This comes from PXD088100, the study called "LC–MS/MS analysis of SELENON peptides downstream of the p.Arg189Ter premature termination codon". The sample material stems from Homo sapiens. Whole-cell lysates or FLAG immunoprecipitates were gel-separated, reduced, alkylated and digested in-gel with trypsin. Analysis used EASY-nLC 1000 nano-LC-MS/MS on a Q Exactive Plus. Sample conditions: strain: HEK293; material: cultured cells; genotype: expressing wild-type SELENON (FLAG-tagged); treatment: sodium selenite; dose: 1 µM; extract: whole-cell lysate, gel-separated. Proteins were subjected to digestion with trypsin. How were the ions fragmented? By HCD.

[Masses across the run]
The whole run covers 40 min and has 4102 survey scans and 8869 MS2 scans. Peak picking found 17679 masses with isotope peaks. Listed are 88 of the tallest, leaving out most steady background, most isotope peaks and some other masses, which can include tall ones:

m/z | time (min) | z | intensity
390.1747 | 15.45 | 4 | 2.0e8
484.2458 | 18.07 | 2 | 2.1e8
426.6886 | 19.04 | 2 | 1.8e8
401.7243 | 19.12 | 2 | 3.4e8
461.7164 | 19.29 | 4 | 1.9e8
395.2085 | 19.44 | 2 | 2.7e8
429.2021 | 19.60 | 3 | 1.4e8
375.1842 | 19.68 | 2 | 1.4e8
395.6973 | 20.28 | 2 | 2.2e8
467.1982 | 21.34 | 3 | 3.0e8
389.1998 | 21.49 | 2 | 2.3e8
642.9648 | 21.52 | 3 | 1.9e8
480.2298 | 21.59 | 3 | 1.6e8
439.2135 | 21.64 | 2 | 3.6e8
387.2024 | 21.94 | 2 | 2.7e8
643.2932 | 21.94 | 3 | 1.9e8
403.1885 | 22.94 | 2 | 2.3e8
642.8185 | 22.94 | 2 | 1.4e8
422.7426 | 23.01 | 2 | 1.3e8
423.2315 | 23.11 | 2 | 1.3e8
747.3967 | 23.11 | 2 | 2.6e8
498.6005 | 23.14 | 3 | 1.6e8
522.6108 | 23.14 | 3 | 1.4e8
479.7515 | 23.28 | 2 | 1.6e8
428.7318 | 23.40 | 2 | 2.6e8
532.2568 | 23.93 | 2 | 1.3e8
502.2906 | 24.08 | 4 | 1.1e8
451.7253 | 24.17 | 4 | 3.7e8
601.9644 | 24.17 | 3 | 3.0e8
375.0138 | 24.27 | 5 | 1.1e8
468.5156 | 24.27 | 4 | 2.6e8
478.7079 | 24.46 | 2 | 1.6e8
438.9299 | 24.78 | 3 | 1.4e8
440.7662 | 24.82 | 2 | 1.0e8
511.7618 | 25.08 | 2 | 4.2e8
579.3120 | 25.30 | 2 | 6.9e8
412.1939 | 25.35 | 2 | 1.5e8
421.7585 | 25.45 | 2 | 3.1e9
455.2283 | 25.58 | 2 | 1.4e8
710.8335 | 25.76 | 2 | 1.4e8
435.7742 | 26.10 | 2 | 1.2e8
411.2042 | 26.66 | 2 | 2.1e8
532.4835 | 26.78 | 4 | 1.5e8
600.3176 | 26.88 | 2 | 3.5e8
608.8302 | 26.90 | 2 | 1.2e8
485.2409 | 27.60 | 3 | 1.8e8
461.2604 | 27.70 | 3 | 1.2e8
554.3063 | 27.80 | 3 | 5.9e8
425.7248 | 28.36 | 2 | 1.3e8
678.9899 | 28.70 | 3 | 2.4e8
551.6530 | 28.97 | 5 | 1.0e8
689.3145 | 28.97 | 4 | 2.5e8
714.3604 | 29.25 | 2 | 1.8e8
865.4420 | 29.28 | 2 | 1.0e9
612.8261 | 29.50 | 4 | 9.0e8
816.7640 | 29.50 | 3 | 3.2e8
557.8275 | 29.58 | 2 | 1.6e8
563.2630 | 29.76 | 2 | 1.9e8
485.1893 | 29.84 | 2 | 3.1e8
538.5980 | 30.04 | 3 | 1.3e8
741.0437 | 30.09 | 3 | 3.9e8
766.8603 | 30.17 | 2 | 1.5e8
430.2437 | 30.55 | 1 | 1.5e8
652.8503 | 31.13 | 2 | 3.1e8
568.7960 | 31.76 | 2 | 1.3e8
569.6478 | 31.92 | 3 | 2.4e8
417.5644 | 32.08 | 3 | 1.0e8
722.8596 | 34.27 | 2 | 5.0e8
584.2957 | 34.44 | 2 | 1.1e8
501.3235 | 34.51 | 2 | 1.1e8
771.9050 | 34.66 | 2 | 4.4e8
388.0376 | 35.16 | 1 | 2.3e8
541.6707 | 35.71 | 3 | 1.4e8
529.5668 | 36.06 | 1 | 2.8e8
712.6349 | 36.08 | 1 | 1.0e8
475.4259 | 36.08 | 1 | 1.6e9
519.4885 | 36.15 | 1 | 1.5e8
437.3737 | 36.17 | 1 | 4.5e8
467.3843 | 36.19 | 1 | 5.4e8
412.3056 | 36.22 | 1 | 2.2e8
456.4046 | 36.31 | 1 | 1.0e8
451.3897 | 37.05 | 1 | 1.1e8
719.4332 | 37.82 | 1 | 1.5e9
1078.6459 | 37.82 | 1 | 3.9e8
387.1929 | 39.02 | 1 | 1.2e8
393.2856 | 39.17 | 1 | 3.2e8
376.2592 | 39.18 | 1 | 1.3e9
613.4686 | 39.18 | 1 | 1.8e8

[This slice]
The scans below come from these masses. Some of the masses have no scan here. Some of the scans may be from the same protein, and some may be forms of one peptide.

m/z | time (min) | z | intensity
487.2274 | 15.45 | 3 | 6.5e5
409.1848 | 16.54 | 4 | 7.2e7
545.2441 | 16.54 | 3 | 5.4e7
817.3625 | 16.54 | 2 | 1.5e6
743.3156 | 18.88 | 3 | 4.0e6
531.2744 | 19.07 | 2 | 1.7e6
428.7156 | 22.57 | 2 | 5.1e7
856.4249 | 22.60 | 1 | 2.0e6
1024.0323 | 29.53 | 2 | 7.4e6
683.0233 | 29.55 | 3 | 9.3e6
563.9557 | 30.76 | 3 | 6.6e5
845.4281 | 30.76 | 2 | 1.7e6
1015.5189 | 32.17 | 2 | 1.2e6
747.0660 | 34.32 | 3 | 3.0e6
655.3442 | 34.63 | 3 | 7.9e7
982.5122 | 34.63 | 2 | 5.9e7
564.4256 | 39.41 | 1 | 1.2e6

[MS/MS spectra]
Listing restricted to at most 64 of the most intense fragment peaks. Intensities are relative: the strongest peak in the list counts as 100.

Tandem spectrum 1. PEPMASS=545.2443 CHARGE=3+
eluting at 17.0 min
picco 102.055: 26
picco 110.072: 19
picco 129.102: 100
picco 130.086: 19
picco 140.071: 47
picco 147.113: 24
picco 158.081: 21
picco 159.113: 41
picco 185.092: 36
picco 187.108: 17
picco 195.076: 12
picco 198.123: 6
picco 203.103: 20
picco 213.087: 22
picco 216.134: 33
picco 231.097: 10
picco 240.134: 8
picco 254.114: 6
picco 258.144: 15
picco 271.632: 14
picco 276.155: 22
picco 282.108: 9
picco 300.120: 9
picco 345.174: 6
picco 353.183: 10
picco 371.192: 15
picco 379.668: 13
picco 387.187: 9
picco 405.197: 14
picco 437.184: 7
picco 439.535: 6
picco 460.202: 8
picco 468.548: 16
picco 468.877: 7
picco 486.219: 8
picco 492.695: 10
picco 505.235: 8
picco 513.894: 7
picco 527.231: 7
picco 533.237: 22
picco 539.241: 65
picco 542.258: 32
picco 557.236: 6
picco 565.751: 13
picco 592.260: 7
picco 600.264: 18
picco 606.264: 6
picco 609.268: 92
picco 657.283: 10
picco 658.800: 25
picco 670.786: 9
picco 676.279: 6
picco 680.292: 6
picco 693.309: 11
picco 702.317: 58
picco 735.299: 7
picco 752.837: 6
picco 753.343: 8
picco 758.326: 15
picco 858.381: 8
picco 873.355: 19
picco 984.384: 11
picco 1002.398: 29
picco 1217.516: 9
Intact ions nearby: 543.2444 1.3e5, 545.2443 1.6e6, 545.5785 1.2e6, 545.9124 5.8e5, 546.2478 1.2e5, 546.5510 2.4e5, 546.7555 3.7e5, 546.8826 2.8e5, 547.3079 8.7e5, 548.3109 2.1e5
Peptide: ETSVSKEDTDHEEK
Probability correct: 0.99
Protein: PC4 and SFRS1-interacting protein (PSIP1, O75475)
Peak annotations:
| m/z | ion |
|---|---|
| 102.055 | a1 |
| 110.072 | Imm-H |
| 129.102 | y1-H2O |
| 130.086 | y1-NH3 |
| 147.113 | y1 |
| 159.113 | SV-CO internal |
| 187.108 | SV internal |
| 198.123 | SK-H2O internal |
| 203.103 | y3^2+ |
| 213.087 | b2-H2O |
| 216.134 | SK internal |
| 231.097 | b2 |
| 258.144 | y2-H2O |
| 271.632 | y4^2+ |
| 276.155 | y2 |
| 300.120 | b3-H2O |
| 345.174 | SKE internal |
| 379.668 | y6^2+ |
| 387.187 | y3-H2O |
| 405.197 | y3 |
| 437.184 | y7^2+ |
| 439.535 | y11^3+ |
| 460.202 | SKED internal |
| 468.548 | y12^3+ |
| 486.219 | b5-H2O |
| 492.695 | y8-H2O^2+ |
| 539.241 | precursor-H2O^3+ |
| 542.258 | y4 |
| 557.236 | y9-NH3^2+ |
| 565.751 | y9^2+ |
| 600.264 | y10-H2O^2+ |
| 606.264 | b11-H2O^2+ |
| 609.268 | y10^2+ |
| 657.283 | y5 |
| 658.800 | y11^2+ |
| 670.786 | b12-H2O^2+ |
| 693.309 | y12-H2O^2+ |
| 702.317 | y12^2+ |
| 735.299 | b13-H2O^2+ |
| 752.837 | y13^2+ |
| 753.343 | y13^2+ iso1 |
| 758.326 | y6 |
| 858.381 | b8-H2O |
| 873.355 | y7 |
| 984.384 | y8-H2O |
| 1002.398 | y8 |
| 1217.516 | y10 |

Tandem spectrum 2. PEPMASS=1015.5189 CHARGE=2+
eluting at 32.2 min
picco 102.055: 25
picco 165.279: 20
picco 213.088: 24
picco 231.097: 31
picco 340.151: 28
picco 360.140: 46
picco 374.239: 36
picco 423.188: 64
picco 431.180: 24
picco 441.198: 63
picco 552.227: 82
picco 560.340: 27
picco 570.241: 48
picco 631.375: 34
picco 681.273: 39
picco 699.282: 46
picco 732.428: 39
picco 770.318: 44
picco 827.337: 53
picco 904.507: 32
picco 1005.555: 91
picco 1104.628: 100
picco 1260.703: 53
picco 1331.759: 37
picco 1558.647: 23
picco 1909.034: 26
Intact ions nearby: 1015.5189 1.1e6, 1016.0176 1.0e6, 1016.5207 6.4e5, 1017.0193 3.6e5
Peptide: [-17.0265]-QVETEEAGVVTTATASVNLK
Probability correct: 0.99
Protein: PC4 and SFRS1-interacting protein (PSIP1, O75475)
Peak annotations:
| m/z | ion |
|---|---|
| 102.055 | Imm-E |
| 213.088 | ET-H2O internal |
| 231.097 | ET internal |
| 340.151 | b3 |
| 360.140 | ETE internal |
| 374.239 | y3 |
| 423.188 | b4-H2O |
| 431.180 | TEEA internal |
| 441.198 | b4 |
| 552.227 | b5-H2O |
| 560.340 | y5 |
| 570.241 | b5 |
| 631.375 | y6 |
| 681.273 | b6-H2O |
| 699.282 | b6 |
| 732.428 | y7 |
| 770.318 | b7 |
| 827.337 | b8 |
| 904.507 | y9 |
| 1005.555 | y10 |
| 1104.628 | y11 |
| 1260.703 | y13 |
| 1331.759 | y14 |

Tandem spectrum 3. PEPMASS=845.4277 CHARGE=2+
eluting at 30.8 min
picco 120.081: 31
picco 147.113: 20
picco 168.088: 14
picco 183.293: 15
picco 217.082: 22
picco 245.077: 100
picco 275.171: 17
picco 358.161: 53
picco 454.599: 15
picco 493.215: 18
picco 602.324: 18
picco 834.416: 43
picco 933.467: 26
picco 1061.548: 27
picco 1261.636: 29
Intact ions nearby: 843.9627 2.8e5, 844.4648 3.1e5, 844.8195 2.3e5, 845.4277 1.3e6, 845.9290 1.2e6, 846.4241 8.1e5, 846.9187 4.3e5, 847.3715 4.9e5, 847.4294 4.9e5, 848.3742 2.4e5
Peptide: DELASLQVTMQQAQK
Probability correct: 0.99
Protein: PC4 and SFRS1-interacting protein (PSIP1, O75475)
Peak annotations:
| m/z | ion |
|---|---|
| 147.113 | y1 |
| 217.082 | a2 |
| 245.077 | b2 |
| 275.171 | y2 |
| 358.161 | b3 |
| 602.324 | y5 |
| 834.416 | y7 |
| 933.467 | y8 |
| 1061.548 | y9 |

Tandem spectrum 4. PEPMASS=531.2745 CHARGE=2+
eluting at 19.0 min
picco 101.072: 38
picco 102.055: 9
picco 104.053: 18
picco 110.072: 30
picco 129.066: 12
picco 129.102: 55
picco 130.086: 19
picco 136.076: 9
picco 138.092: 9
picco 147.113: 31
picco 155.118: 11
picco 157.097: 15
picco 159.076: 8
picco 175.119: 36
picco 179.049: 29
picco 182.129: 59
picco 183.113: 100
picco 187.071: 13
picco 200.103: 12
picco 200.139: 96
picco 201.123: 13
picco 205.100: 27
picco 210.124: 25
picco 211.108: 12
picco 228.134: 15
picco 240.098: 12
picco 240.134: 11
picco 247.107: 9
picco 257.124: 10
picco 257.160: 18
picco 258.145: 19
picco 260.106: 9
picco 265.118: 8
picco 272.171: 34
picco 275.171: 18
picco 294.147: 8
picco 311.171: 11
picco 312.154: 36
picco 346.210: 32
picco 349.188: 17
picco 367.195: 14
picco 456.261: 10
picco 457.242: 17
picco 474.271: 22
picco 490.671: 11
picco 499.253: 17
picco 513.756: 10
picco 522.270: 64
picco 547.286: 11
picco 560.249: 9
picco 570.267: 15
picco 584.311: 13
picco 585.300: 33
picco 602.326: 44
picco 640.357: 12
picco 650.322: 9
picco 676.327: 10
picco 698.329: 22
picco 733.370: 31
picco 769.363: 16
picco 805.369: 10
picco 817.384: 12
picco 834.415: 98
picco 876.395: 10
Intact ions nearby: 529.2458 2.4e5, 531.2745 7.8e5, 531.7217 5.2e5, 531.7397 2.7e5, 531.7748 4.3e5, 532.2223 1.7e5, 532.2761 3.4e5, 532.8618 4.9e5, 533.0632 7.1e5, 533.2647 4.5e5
Compared with scan 3, this peptide measures about 628.31 Da lighter. Shared peaks include scan 3's y1, y2, y5 and y7.
Peptide: QVTMQQAQK
Probability correct: 0.99
Protein: PC4 and SFRS1-interacting protein (PSIP1, O75475)
Peak annotations:
| m/z | ion |
|---|---|
| 101.072 | a1 |
| 104.053 | Imm-M |
| 129.102 | y1-H2O |
| 130.086 | y1-NH3 |
| 147.113 | y1 |
| 183.113 | VT-H2O internal |
| 200.103 | QA internal |
| 200.139 | a2 |
| 201.123 | VT internal |
| 210.124 | b2-H2O |
| 211.108 | b2-NH3 |
| 228.134 | b2 |
| 257.124 | QQ internal |
| 257.160 | y2-H2O |
| 258.145 | y2-NH3 |
| 260.106 | MQ internal |
| 275.171 | y2 |
| 311.171 | b3-H2O |
| 312.154 | b3-NH3 |
| 346.210 | y3 |
| 456.261 | y4-H2O |
| 457.242 | y4-NH3 |
| 474.271 | y4 |
| 522.270 | precursor-H2O^2+ |
| 570.267 | b5-H2O |
| 585.300 | y5-NH3 |
| 602.326 | y5 |
| 698.329 | b6-H2O |
| 733.370 | y6 |
| 769.363 | b7-H2O |
| 817.384 | y7-NH3 |
| 834.415 | y7 |

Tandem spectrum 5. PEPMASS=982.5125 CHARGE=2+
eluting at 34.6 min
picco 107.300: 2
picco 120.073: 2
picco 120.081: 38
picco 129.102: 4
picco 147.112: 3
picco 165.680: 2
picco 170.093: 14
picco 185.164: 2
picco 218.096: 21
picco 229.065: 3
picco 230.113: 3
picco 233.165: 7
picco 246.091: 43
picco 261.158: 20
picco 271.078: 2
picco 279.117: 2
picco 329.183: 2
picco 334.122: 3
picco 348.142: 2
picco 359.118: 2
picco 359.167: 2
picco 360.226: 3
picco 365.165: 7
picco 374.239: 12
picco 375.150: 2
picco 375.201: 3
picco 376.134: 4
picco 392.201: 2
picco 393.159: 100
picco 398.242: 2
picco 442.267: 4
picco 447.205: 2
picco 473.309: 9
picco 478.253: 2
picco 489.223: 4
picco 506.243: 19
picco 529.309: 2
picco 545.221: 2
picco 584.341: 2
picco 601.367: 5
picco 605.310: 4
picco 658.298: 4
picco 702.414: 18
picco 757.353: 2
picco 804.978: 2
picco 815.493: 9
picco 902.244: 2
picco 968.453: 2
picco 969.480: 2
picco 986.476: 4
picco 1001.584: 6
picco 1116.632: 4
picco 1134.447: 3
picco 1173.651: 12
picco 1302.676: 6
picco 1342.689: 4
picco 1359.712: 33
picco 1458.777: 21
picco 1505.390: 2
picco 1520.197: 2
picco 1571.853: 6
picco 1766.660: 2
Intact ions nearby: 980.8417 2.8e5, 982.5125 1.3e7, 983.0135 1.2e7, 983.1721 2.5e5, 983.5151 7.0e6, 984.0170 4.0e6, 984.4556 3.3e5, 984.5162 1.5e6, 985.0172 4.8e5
Peptide: NMFLVGEGDSVITQVLNK
Probability correct: 0.99
Protein: PC4 and SFRS1-interacting protein (PSIP1, O75475)
Peak annotations:
| m/z | ion |
|---|---|
| 120.081 | Imm-F |
| 129.102 | y1-H2O |
| 147.112 | y1 |
| 218.096 | a2 |
| 229.065 | b2-NH3 |
| 230.113 | TQ internal |
| 246.091 | b2 |
| 261.158 | y2 |
| 279.117 | MF internal |
| 329.183 | TQV internal |
| 359.118 | GEGD internal |
| 360.226 | FLV internal |
| 365.165 | a3 |
| 374.239 | y3 |
| 375.150 | b3-H2O |
| 376.134 | b3-NH3 |
| 392.201 | MFL internal |
| 393.159 | b3 |
| 442.267 | VITQ internal |
| 473.309 | y4 |
| 489.223 | b4-NH3 |
| 506.243 | b4 |
| 584.341 | y5-NH3 |
| 601.367 | y5 |
| 605.310 | b5 |
| 702.414 | y6 |
| 815.493 | y7 |
| 1001.584 | y9 |
| 1116.632 | y10 |
| 1173.651 | y11 |
| 1302.676 | y12 |
| 1342.689 | y13-NH3 |
| 1359.712 | y13 |
| 1458.777 | y14 |
| 1571.853 | y15 |

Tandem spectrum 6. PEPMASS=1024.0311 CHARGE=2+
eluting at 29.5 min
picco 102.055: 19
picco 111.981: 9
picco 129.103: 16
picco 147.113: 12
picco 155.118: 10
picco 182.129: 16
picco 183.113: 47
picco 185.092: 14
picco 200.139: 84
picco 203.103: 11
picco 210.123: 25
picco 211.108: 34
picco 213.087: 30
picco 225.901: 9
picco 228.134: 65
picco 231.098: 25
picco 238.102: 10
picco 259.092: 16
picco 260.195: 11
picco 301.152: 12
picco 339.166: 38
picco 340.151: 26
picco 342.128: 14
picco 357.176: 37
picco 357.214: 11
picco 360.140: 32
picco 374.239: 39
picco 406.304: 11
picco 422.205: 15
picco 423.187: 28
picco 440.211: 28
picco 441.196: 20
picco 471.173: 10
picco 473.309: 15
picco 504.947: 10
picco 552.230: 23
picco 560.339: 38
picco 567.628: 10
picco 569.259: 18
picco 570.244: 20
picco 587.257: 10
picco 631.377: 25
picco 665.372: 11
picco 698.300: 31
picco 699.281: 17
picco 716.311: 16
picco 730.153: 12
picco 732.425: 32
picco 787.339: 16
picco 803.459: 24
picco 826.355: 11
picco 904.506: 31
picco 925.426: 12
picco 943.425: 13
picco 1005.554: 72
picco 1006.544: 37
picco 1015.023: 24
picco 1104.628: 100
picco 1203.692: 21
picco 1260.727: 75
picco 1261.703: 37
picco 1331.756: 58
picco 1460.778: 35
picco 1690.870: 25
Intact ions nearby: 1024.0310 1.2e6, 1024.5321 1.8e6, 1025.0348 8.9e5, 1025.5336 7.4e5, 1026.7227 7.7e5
Compared with scan 2, this peptide measures about 17.02 Da heavier. The peaks in common include that scan's y5, y6, y7, y9, y10, y11, y13 and y14. Moved by the same mass: scan 2's b3 to 357.176, b5 to 587.257, b6 to 716.311, b7 to 787.339.
Peptide: QVETEEAGVVTTATASVNLK
Probability correct: 0.99
Protein: PC4 and SFRS1-interacting protein (PSIP1, O75475)
Peak annotations:
| m/z | ion |
|---|---|
| 102.055 | Imm-E |
| 129.103 | y1-H2O |
| 147.113 | y1 |
| 185.092 | TT-H2O internal |
| 200.139 | a2 |
| 203.103 | TT internal |
| 210.123 | b2-H2O |
| 211.108 | b2-NH3 |
| 213.087 | ET-H2O internal |
| 228.134 | b2 |
| 231.098 | ET internal |
| 259.092 | EE internal |
| 260.195 | y2 |
| 301.152 | SVN internal |
| 339.166 | b3-H2O |
| 340.151 | b3-NH3 |
| 342.128 | ETE-H2O internal |
| 357.176 | b3 |
| 357.214 | y3-NH3 |
| 360.140 | ETE internal |
| 374.239 | y3 |
| 440.211 | b4-H2O |
| 441.196 | b4-NH3 |
| 473.309 | y4 |
| 560.339 | y5 |
| 569.259 | b5-H2O |
| 570.244 | b5-NH3 |
| 587.257 | b5 |
| 631.377 | y6 |
| 698.300 | b6-H2O |
| 699.281 | b6-NH3 |
| 716.311 | b6 |
| 732.425 | y7 |
| 787.339 | b7 |
| 803.459 | y8 |
| 826.355 | b8-H2O |
| 904.506 | y9 |
| 925.426 | b9-H2O |
| 943.425 | b9 |
| 1005.554 | y10 |
| 1015.023 | precursor-H2O^2+ |
| 1104.628 | y11 |
| 1203.692 | y12 |
| 1260.727 | y13 |
| 1331.756 | y14 |
| 1460.778 | y15 |
| 1690.870 | y17 |

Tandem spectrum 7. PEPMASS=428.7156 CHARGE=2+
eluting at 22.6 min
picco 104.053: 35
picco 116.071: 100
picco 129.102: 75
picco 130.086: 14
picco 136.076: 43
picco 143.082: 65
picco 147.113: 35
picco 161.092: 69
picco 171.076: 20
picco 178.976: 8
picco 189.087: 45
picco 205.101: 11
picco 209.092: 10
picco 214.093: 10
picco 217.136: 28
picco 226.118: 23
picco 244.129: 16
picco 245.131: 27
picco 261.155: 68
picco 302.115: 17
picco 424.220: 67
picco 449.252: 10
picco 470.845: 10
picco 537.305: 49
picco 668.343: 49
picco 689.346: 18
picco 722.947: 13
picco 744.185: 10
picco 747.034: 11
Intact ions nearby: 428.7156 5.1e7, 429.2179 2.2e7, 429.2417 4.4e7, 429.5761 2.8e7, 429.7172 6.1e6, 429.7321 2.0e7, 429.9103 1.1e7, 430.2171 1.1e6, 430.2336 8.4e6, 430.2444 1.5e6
Peptide: STMLYNK
Probability correct: 0.99
Protein: PC4 and SFRS1-interacting protein (PSIP1, O75475)
Peak annotations:
| m/z | ion |
|---|---|
| 104.053 | Imm-M |
| 129.102 | y1-H2O |
| 130.086 | y1-NH3 |
| 136.076 | Imm-Y |
| 147.113 | y1 |
| 161.092 | a2 |
| 171.076 | b2-H2O |
| 189.087 | b2 |
| 217.136 | ML-CO internal |
| 244.129 | y2-NH3 |
| 245.131 | ML internal |
| 261.155 | y2 |
| 302.115 | b3-H2O |
| 424.220 | y3 |
| 537.305 | y4 |
| 668.343 | y5 |

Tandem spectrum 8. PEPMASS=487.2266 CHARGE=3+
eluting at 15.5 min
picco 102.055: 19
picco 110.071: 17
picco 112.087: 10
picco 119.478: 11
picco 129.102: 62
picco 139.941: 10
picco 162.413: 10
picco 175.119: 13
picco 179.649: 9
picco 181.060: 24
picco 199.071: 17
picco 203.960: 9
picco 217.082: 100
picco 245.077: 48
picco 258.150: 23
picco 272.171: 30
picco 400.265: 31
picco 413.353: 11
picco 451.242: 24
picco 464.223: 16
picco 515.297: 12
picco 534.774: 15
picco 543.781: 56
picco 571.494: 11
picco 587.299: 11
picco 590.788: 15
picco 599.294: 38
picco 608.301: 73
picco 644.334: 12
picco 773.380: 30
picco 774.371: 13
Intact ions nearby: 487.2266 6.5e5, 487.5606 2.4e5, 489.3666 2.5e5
Peptide: DEEGQKEEDKPR
Probability correct: 0.99
Protein: PC4 and SFRS1-interacting protein (PSIP1, O75475)
Peak annotations:
| m/z | ion |
|---|---|
| 102.055 | Imm-E |
| 112.087 | Imm-R-NH3 |
| 175.119 | y1 |
| 217.082 | a2 |
| 245.077 | b2 |
| 258.150 | y4^2+ |
| 272.171 | y2 |
| 400.265 | y3 |
| 451.242 | y7^2+ |
| 515.297 | y4 |
| 534.774 | y9-H2O^2+ |
| 543.781 | y9^2+ |
| 599.294 | y10-H2O^2+ |
| 608.301 | y10^2+ |
| 644.334 | y5 |
| 773.380 | y6 |

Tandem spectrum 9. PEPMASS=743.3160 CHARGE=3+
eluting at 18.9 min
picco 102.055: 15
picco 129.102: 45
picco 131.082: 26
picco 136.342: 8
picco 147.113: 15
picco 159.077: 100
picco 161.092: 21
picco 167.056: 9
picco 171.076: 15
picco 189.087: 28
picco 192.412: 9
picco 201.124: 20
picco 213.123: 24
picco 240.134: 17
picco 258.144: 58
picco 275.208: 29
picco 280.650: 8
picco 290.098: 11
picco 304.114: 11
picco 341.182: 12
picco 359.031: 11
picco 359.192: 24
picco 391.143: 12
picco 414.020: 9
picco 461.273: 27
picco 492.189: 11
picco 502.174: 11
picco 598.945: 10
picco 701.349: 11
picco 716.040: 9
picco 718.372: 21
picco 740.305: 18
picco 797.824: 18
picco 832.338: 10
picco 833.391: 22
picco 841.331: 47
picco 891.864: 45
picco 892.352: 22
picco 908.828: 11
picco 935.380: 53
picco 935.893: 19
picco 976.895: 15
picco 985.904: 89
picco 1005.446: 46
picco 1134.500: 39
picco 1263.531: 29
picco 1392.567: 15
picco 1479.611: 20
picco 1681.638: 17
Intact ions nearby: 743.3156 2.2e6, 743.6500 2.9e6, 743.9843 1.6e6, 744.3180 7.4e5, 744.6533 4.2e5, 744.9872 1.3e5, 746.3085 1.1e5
Peptide: TGVTSTSDSEEEGDDQEGEKK
Probability correct: 0.99
Protein: PC4 and SFRS1-interacting protein (PSIP1, O75475)
Peak annotations:
| m/z | ion |
|---|---|
| 102.055 | Imm-E |
| 129.102 | y1-H2O |
| 131.082 | a2 |
| 147.113 | y1 |
| 159.077 | b2 |
| 161.092 | TS-CO internal |
| 171.076 | TS-H2O internal |
| 189.087 | TS internal |
| 201.124 | VT internal |
| 240.134 | b3-H2O |
| 258.144 | b3 |
| 275.208 | y2 |
| 290.098 | SDS internal |
| 304.114 | TSD internal |
| 341.182 | b4-H2O |
| 359.192 | b4 |
| 391.143 | STSD internal |
| 461.273 | y4 |
| 701.349 | y6-NH3 |
| 718.372 | y6 |
| 740.305 | y13^2+ |
| 797.824 | y14^2+ |
| 832.338 | y15-H2O^2+ |
| 833.391 | y7 |
| 841.331 | y15^2+ |
| 891.864 | y16^2+ |
| 935.380 | y17^2+ |
| 976.895 | y18-H2O^2+ |
| 985.904 | y18^2+ |
| 1005.446 | y9 |
| 1134.500 | y10 |
| 1263.531 | y11 |
| 1392.567 | y12 |
| 1479.611 | y13 |
| 1681.638 | y15 |

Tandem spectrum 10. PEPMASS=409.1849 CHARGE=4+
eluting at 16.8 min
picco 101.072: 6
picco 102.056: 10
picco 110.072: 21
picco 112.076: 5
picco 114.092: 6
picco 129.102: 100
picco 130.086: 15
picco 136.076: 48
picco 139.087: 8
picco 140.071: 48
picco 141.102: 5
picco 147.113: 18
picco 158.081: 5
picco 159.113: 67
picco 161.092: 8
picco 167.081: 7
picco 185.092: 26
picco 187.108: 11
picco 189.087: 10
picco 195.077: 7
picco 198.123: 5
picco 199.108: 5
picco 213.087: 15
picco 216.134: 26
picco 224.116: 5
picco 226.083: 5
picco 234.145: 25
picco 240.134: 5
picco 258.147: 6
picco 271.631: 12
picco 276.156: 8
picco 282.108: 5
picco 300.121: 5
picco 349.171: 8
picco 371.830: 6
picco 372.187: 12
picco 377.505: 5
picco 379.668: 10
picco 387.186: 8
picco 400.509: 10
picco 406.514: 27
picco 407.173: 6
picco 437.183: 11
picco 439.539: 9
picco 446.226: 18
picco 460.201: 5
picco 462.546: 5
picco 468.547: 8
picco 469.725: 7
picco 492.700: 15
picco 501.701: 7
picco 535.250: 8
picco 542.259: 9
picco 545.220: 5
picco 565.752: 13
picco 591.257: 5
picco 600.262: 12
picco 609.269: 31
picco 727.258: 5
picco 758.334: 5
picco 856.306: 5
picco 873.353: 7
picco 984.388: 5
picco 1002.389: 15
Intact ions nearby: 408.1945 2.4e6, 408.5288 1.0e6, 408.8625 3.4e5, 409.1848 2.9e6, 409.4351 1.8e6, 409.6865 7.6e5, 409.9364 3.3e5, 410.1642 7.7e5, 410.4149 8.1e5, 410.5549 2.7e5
The same neutral mass as scan 1, in a different charge state and at about the same time. The peaks in common include that scan's y6^2+, y7, y7^2+, y8, y9^2+, y10^2+, y11^3+ and y12^3+.
Peptide: ETSVSKEDTDHEEK
Probability correct: 0.99
Protein: PC4 and SFRS1-interacting protein (PSIP1, O75475)
Peak annotations:
| m/z | ion |
|---|---|
| 102.056 | a1 |
| 110.072 | Imm-H |
| 129.102 | y1-H2O |
| 130.086 | y1-NH3 |
| 147.113 | y1 |
| 213.087 | b2-H2O |
| 258.147 | y2-H2O |
| 271.631 | y4^2+ |
| 276.156 | y2 |
| 300.121 | b3-H2O |
| 372.187 | b7-H2O^2+ |
| 377.505 | y9^3+ |
| 379.668 | y6^2+ |
| 387.186 | y3-H2O |
| 406.514 | y10^3+ |
| 437.183 | y7^2+ |
| 439.539 | y11^3+ |
| 460.201 | SKED internal |
| 468.547 | y12^3+ |
| 492.700 | y8-H2O^2+ |
| 501.701 | y8^2+ |
| 542.259 | y4 |
| 565.752 | y9^2+ |
| 600.262 | y10-H2O^2+ |
| 609.269 | y10^2+ |
| 758.334 | y6 |
| 873.353 | y7 |
| 984.388 | y8-H2O |
| 1002.389 | y8 |

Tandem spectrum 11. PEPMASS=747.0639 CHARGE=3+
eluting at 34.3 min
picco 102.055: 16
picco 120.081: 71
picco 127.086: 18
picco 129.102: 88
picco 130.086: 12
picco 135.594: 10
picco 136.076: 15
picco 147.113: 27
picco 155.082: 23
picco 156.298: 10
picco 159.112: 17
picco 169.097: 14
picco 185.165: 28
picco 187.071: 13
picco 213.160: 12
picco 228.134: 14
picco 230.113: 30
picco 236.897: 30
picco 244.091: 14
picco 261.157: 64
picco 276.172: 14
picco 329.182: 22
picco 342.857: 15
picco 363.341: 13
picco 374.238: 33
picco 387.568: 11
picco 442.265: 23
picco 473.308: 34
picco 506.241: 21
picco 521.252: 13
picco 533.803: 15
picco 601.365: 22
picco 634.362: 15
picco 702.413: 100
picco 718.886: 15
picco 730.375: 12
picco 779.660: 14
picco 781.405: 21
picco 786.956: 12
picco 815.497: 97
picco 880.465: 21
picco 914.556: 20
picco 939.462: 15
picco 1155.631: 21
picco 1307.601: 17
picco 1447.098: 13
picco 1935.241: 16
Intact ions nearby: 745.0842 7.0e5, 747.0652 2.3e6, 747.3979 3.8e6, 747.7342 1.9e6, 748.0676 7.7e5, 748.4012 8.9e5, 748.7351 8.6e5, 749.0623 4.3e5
Against scan 5, the neutral mass is about 275.16 Da heavier. The peaks in common include that scan's y1, y2, y3, y4, y5, y6 and y7. Moved by the same mass: scan 5's b2 to 521.252 (b4 here), b4 to 781.405 (b6 here), b5 to 880.465 (b7 here).
Peptide: FKNMFLVGEGDSVITQVLNK
Probability correct: 0.99
Protein: PC4 and SFRS1-interacting protein (PSIP1, O75475)
Peak annotations:
| m/z | ion |
|---|---|
| 102.055 | Imm-E |
| 120.081 | Imm-F |
| 129.102 | y1-H2O |
| 130.086 | y1-NH3 |
| 147.113 | y1 |
| 185.165 | LV-CO internal |
| 187.071 | GE internal |
| 213.160 | LV internal |
| 228.134 | QV internal |
| 230.113 | TQ internal |
| 244.091 | GEG internal |
| 261.157 | y2 |
| 276.172 | b2 |
| 329.182 | TQV internal |
| 374.238 | y3 |
| 442.265 | VITQ internal |
| 473.308 | y4 |
| 506.241 | NMFL internal |
| 521.252 | b4 |
| 601.365 | y5 |
| 702.413 | y6 |
| 781.405 | b6 |
| 815.497 | y7 |
| 880.465 | b7 |
| 914.556 | y8 |
| 1155.631 | y11-H2O |
| 1307.601 | b12-H2O |

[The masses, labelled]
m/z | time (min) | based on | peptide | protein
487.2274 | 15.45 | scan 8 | DEEGQKEEDKPR | PSIP1
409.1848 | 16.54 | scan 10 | ETSVSKEDTDHEEK | PSIP1
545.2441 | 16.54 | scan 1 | ETSVSKEDTDHEEK | PSIP1
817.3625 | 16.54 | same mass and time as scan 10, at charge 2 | ETSVSKEDTDHEEK | PSIP1
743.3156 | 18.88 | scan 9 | TGVTSTSDSEEEGDDQEGEKK | PSIP1
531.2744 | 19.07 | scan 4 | QVTMQQAQK | PSIP1
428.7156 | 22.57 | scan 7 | STMLYNK | PSIP1
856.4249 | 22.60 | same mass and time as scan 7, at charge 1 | STMLYNK | PSIP1
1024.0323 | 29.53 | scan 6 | QVETEEAGVVTTATASVNLK | PSIP1
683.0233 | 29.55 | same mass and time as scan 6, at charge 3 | QVETEEAGVVTTATASVNLK | PSIP1
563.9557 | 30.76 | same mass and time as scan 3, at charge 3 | DELASLQVTMQQAQK | PSIP1
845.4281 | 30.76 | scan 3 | DELASLQVTMQQAQK | PSIP1
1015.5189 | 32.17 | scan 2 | [-17.0265]-QVETEEAGVVTTATASVNLK | PSIP1
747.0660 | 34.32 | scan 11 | FKNMFLVGEGDSVITQVLNK | PSIP1
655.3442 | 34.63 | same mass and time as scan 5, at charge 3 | NMFLVGEGDSVITQVLNK | PSIP1
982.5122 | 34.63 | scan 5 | NMFLVGEGDSVITQVLNK | PSIP1
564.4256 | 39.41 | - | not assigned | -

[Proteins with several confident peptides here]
- Scans 1, 2, 3, 4, 5, 6, 7, 8, 9, 10 and 11: 9 peptides of PC4 and SFRS1-interacting protein (PSIP1, O75475). These scans cover residues 114-127, 156-175, 234-245, 267-287, 378-392 and 416-442 of its 530 residues.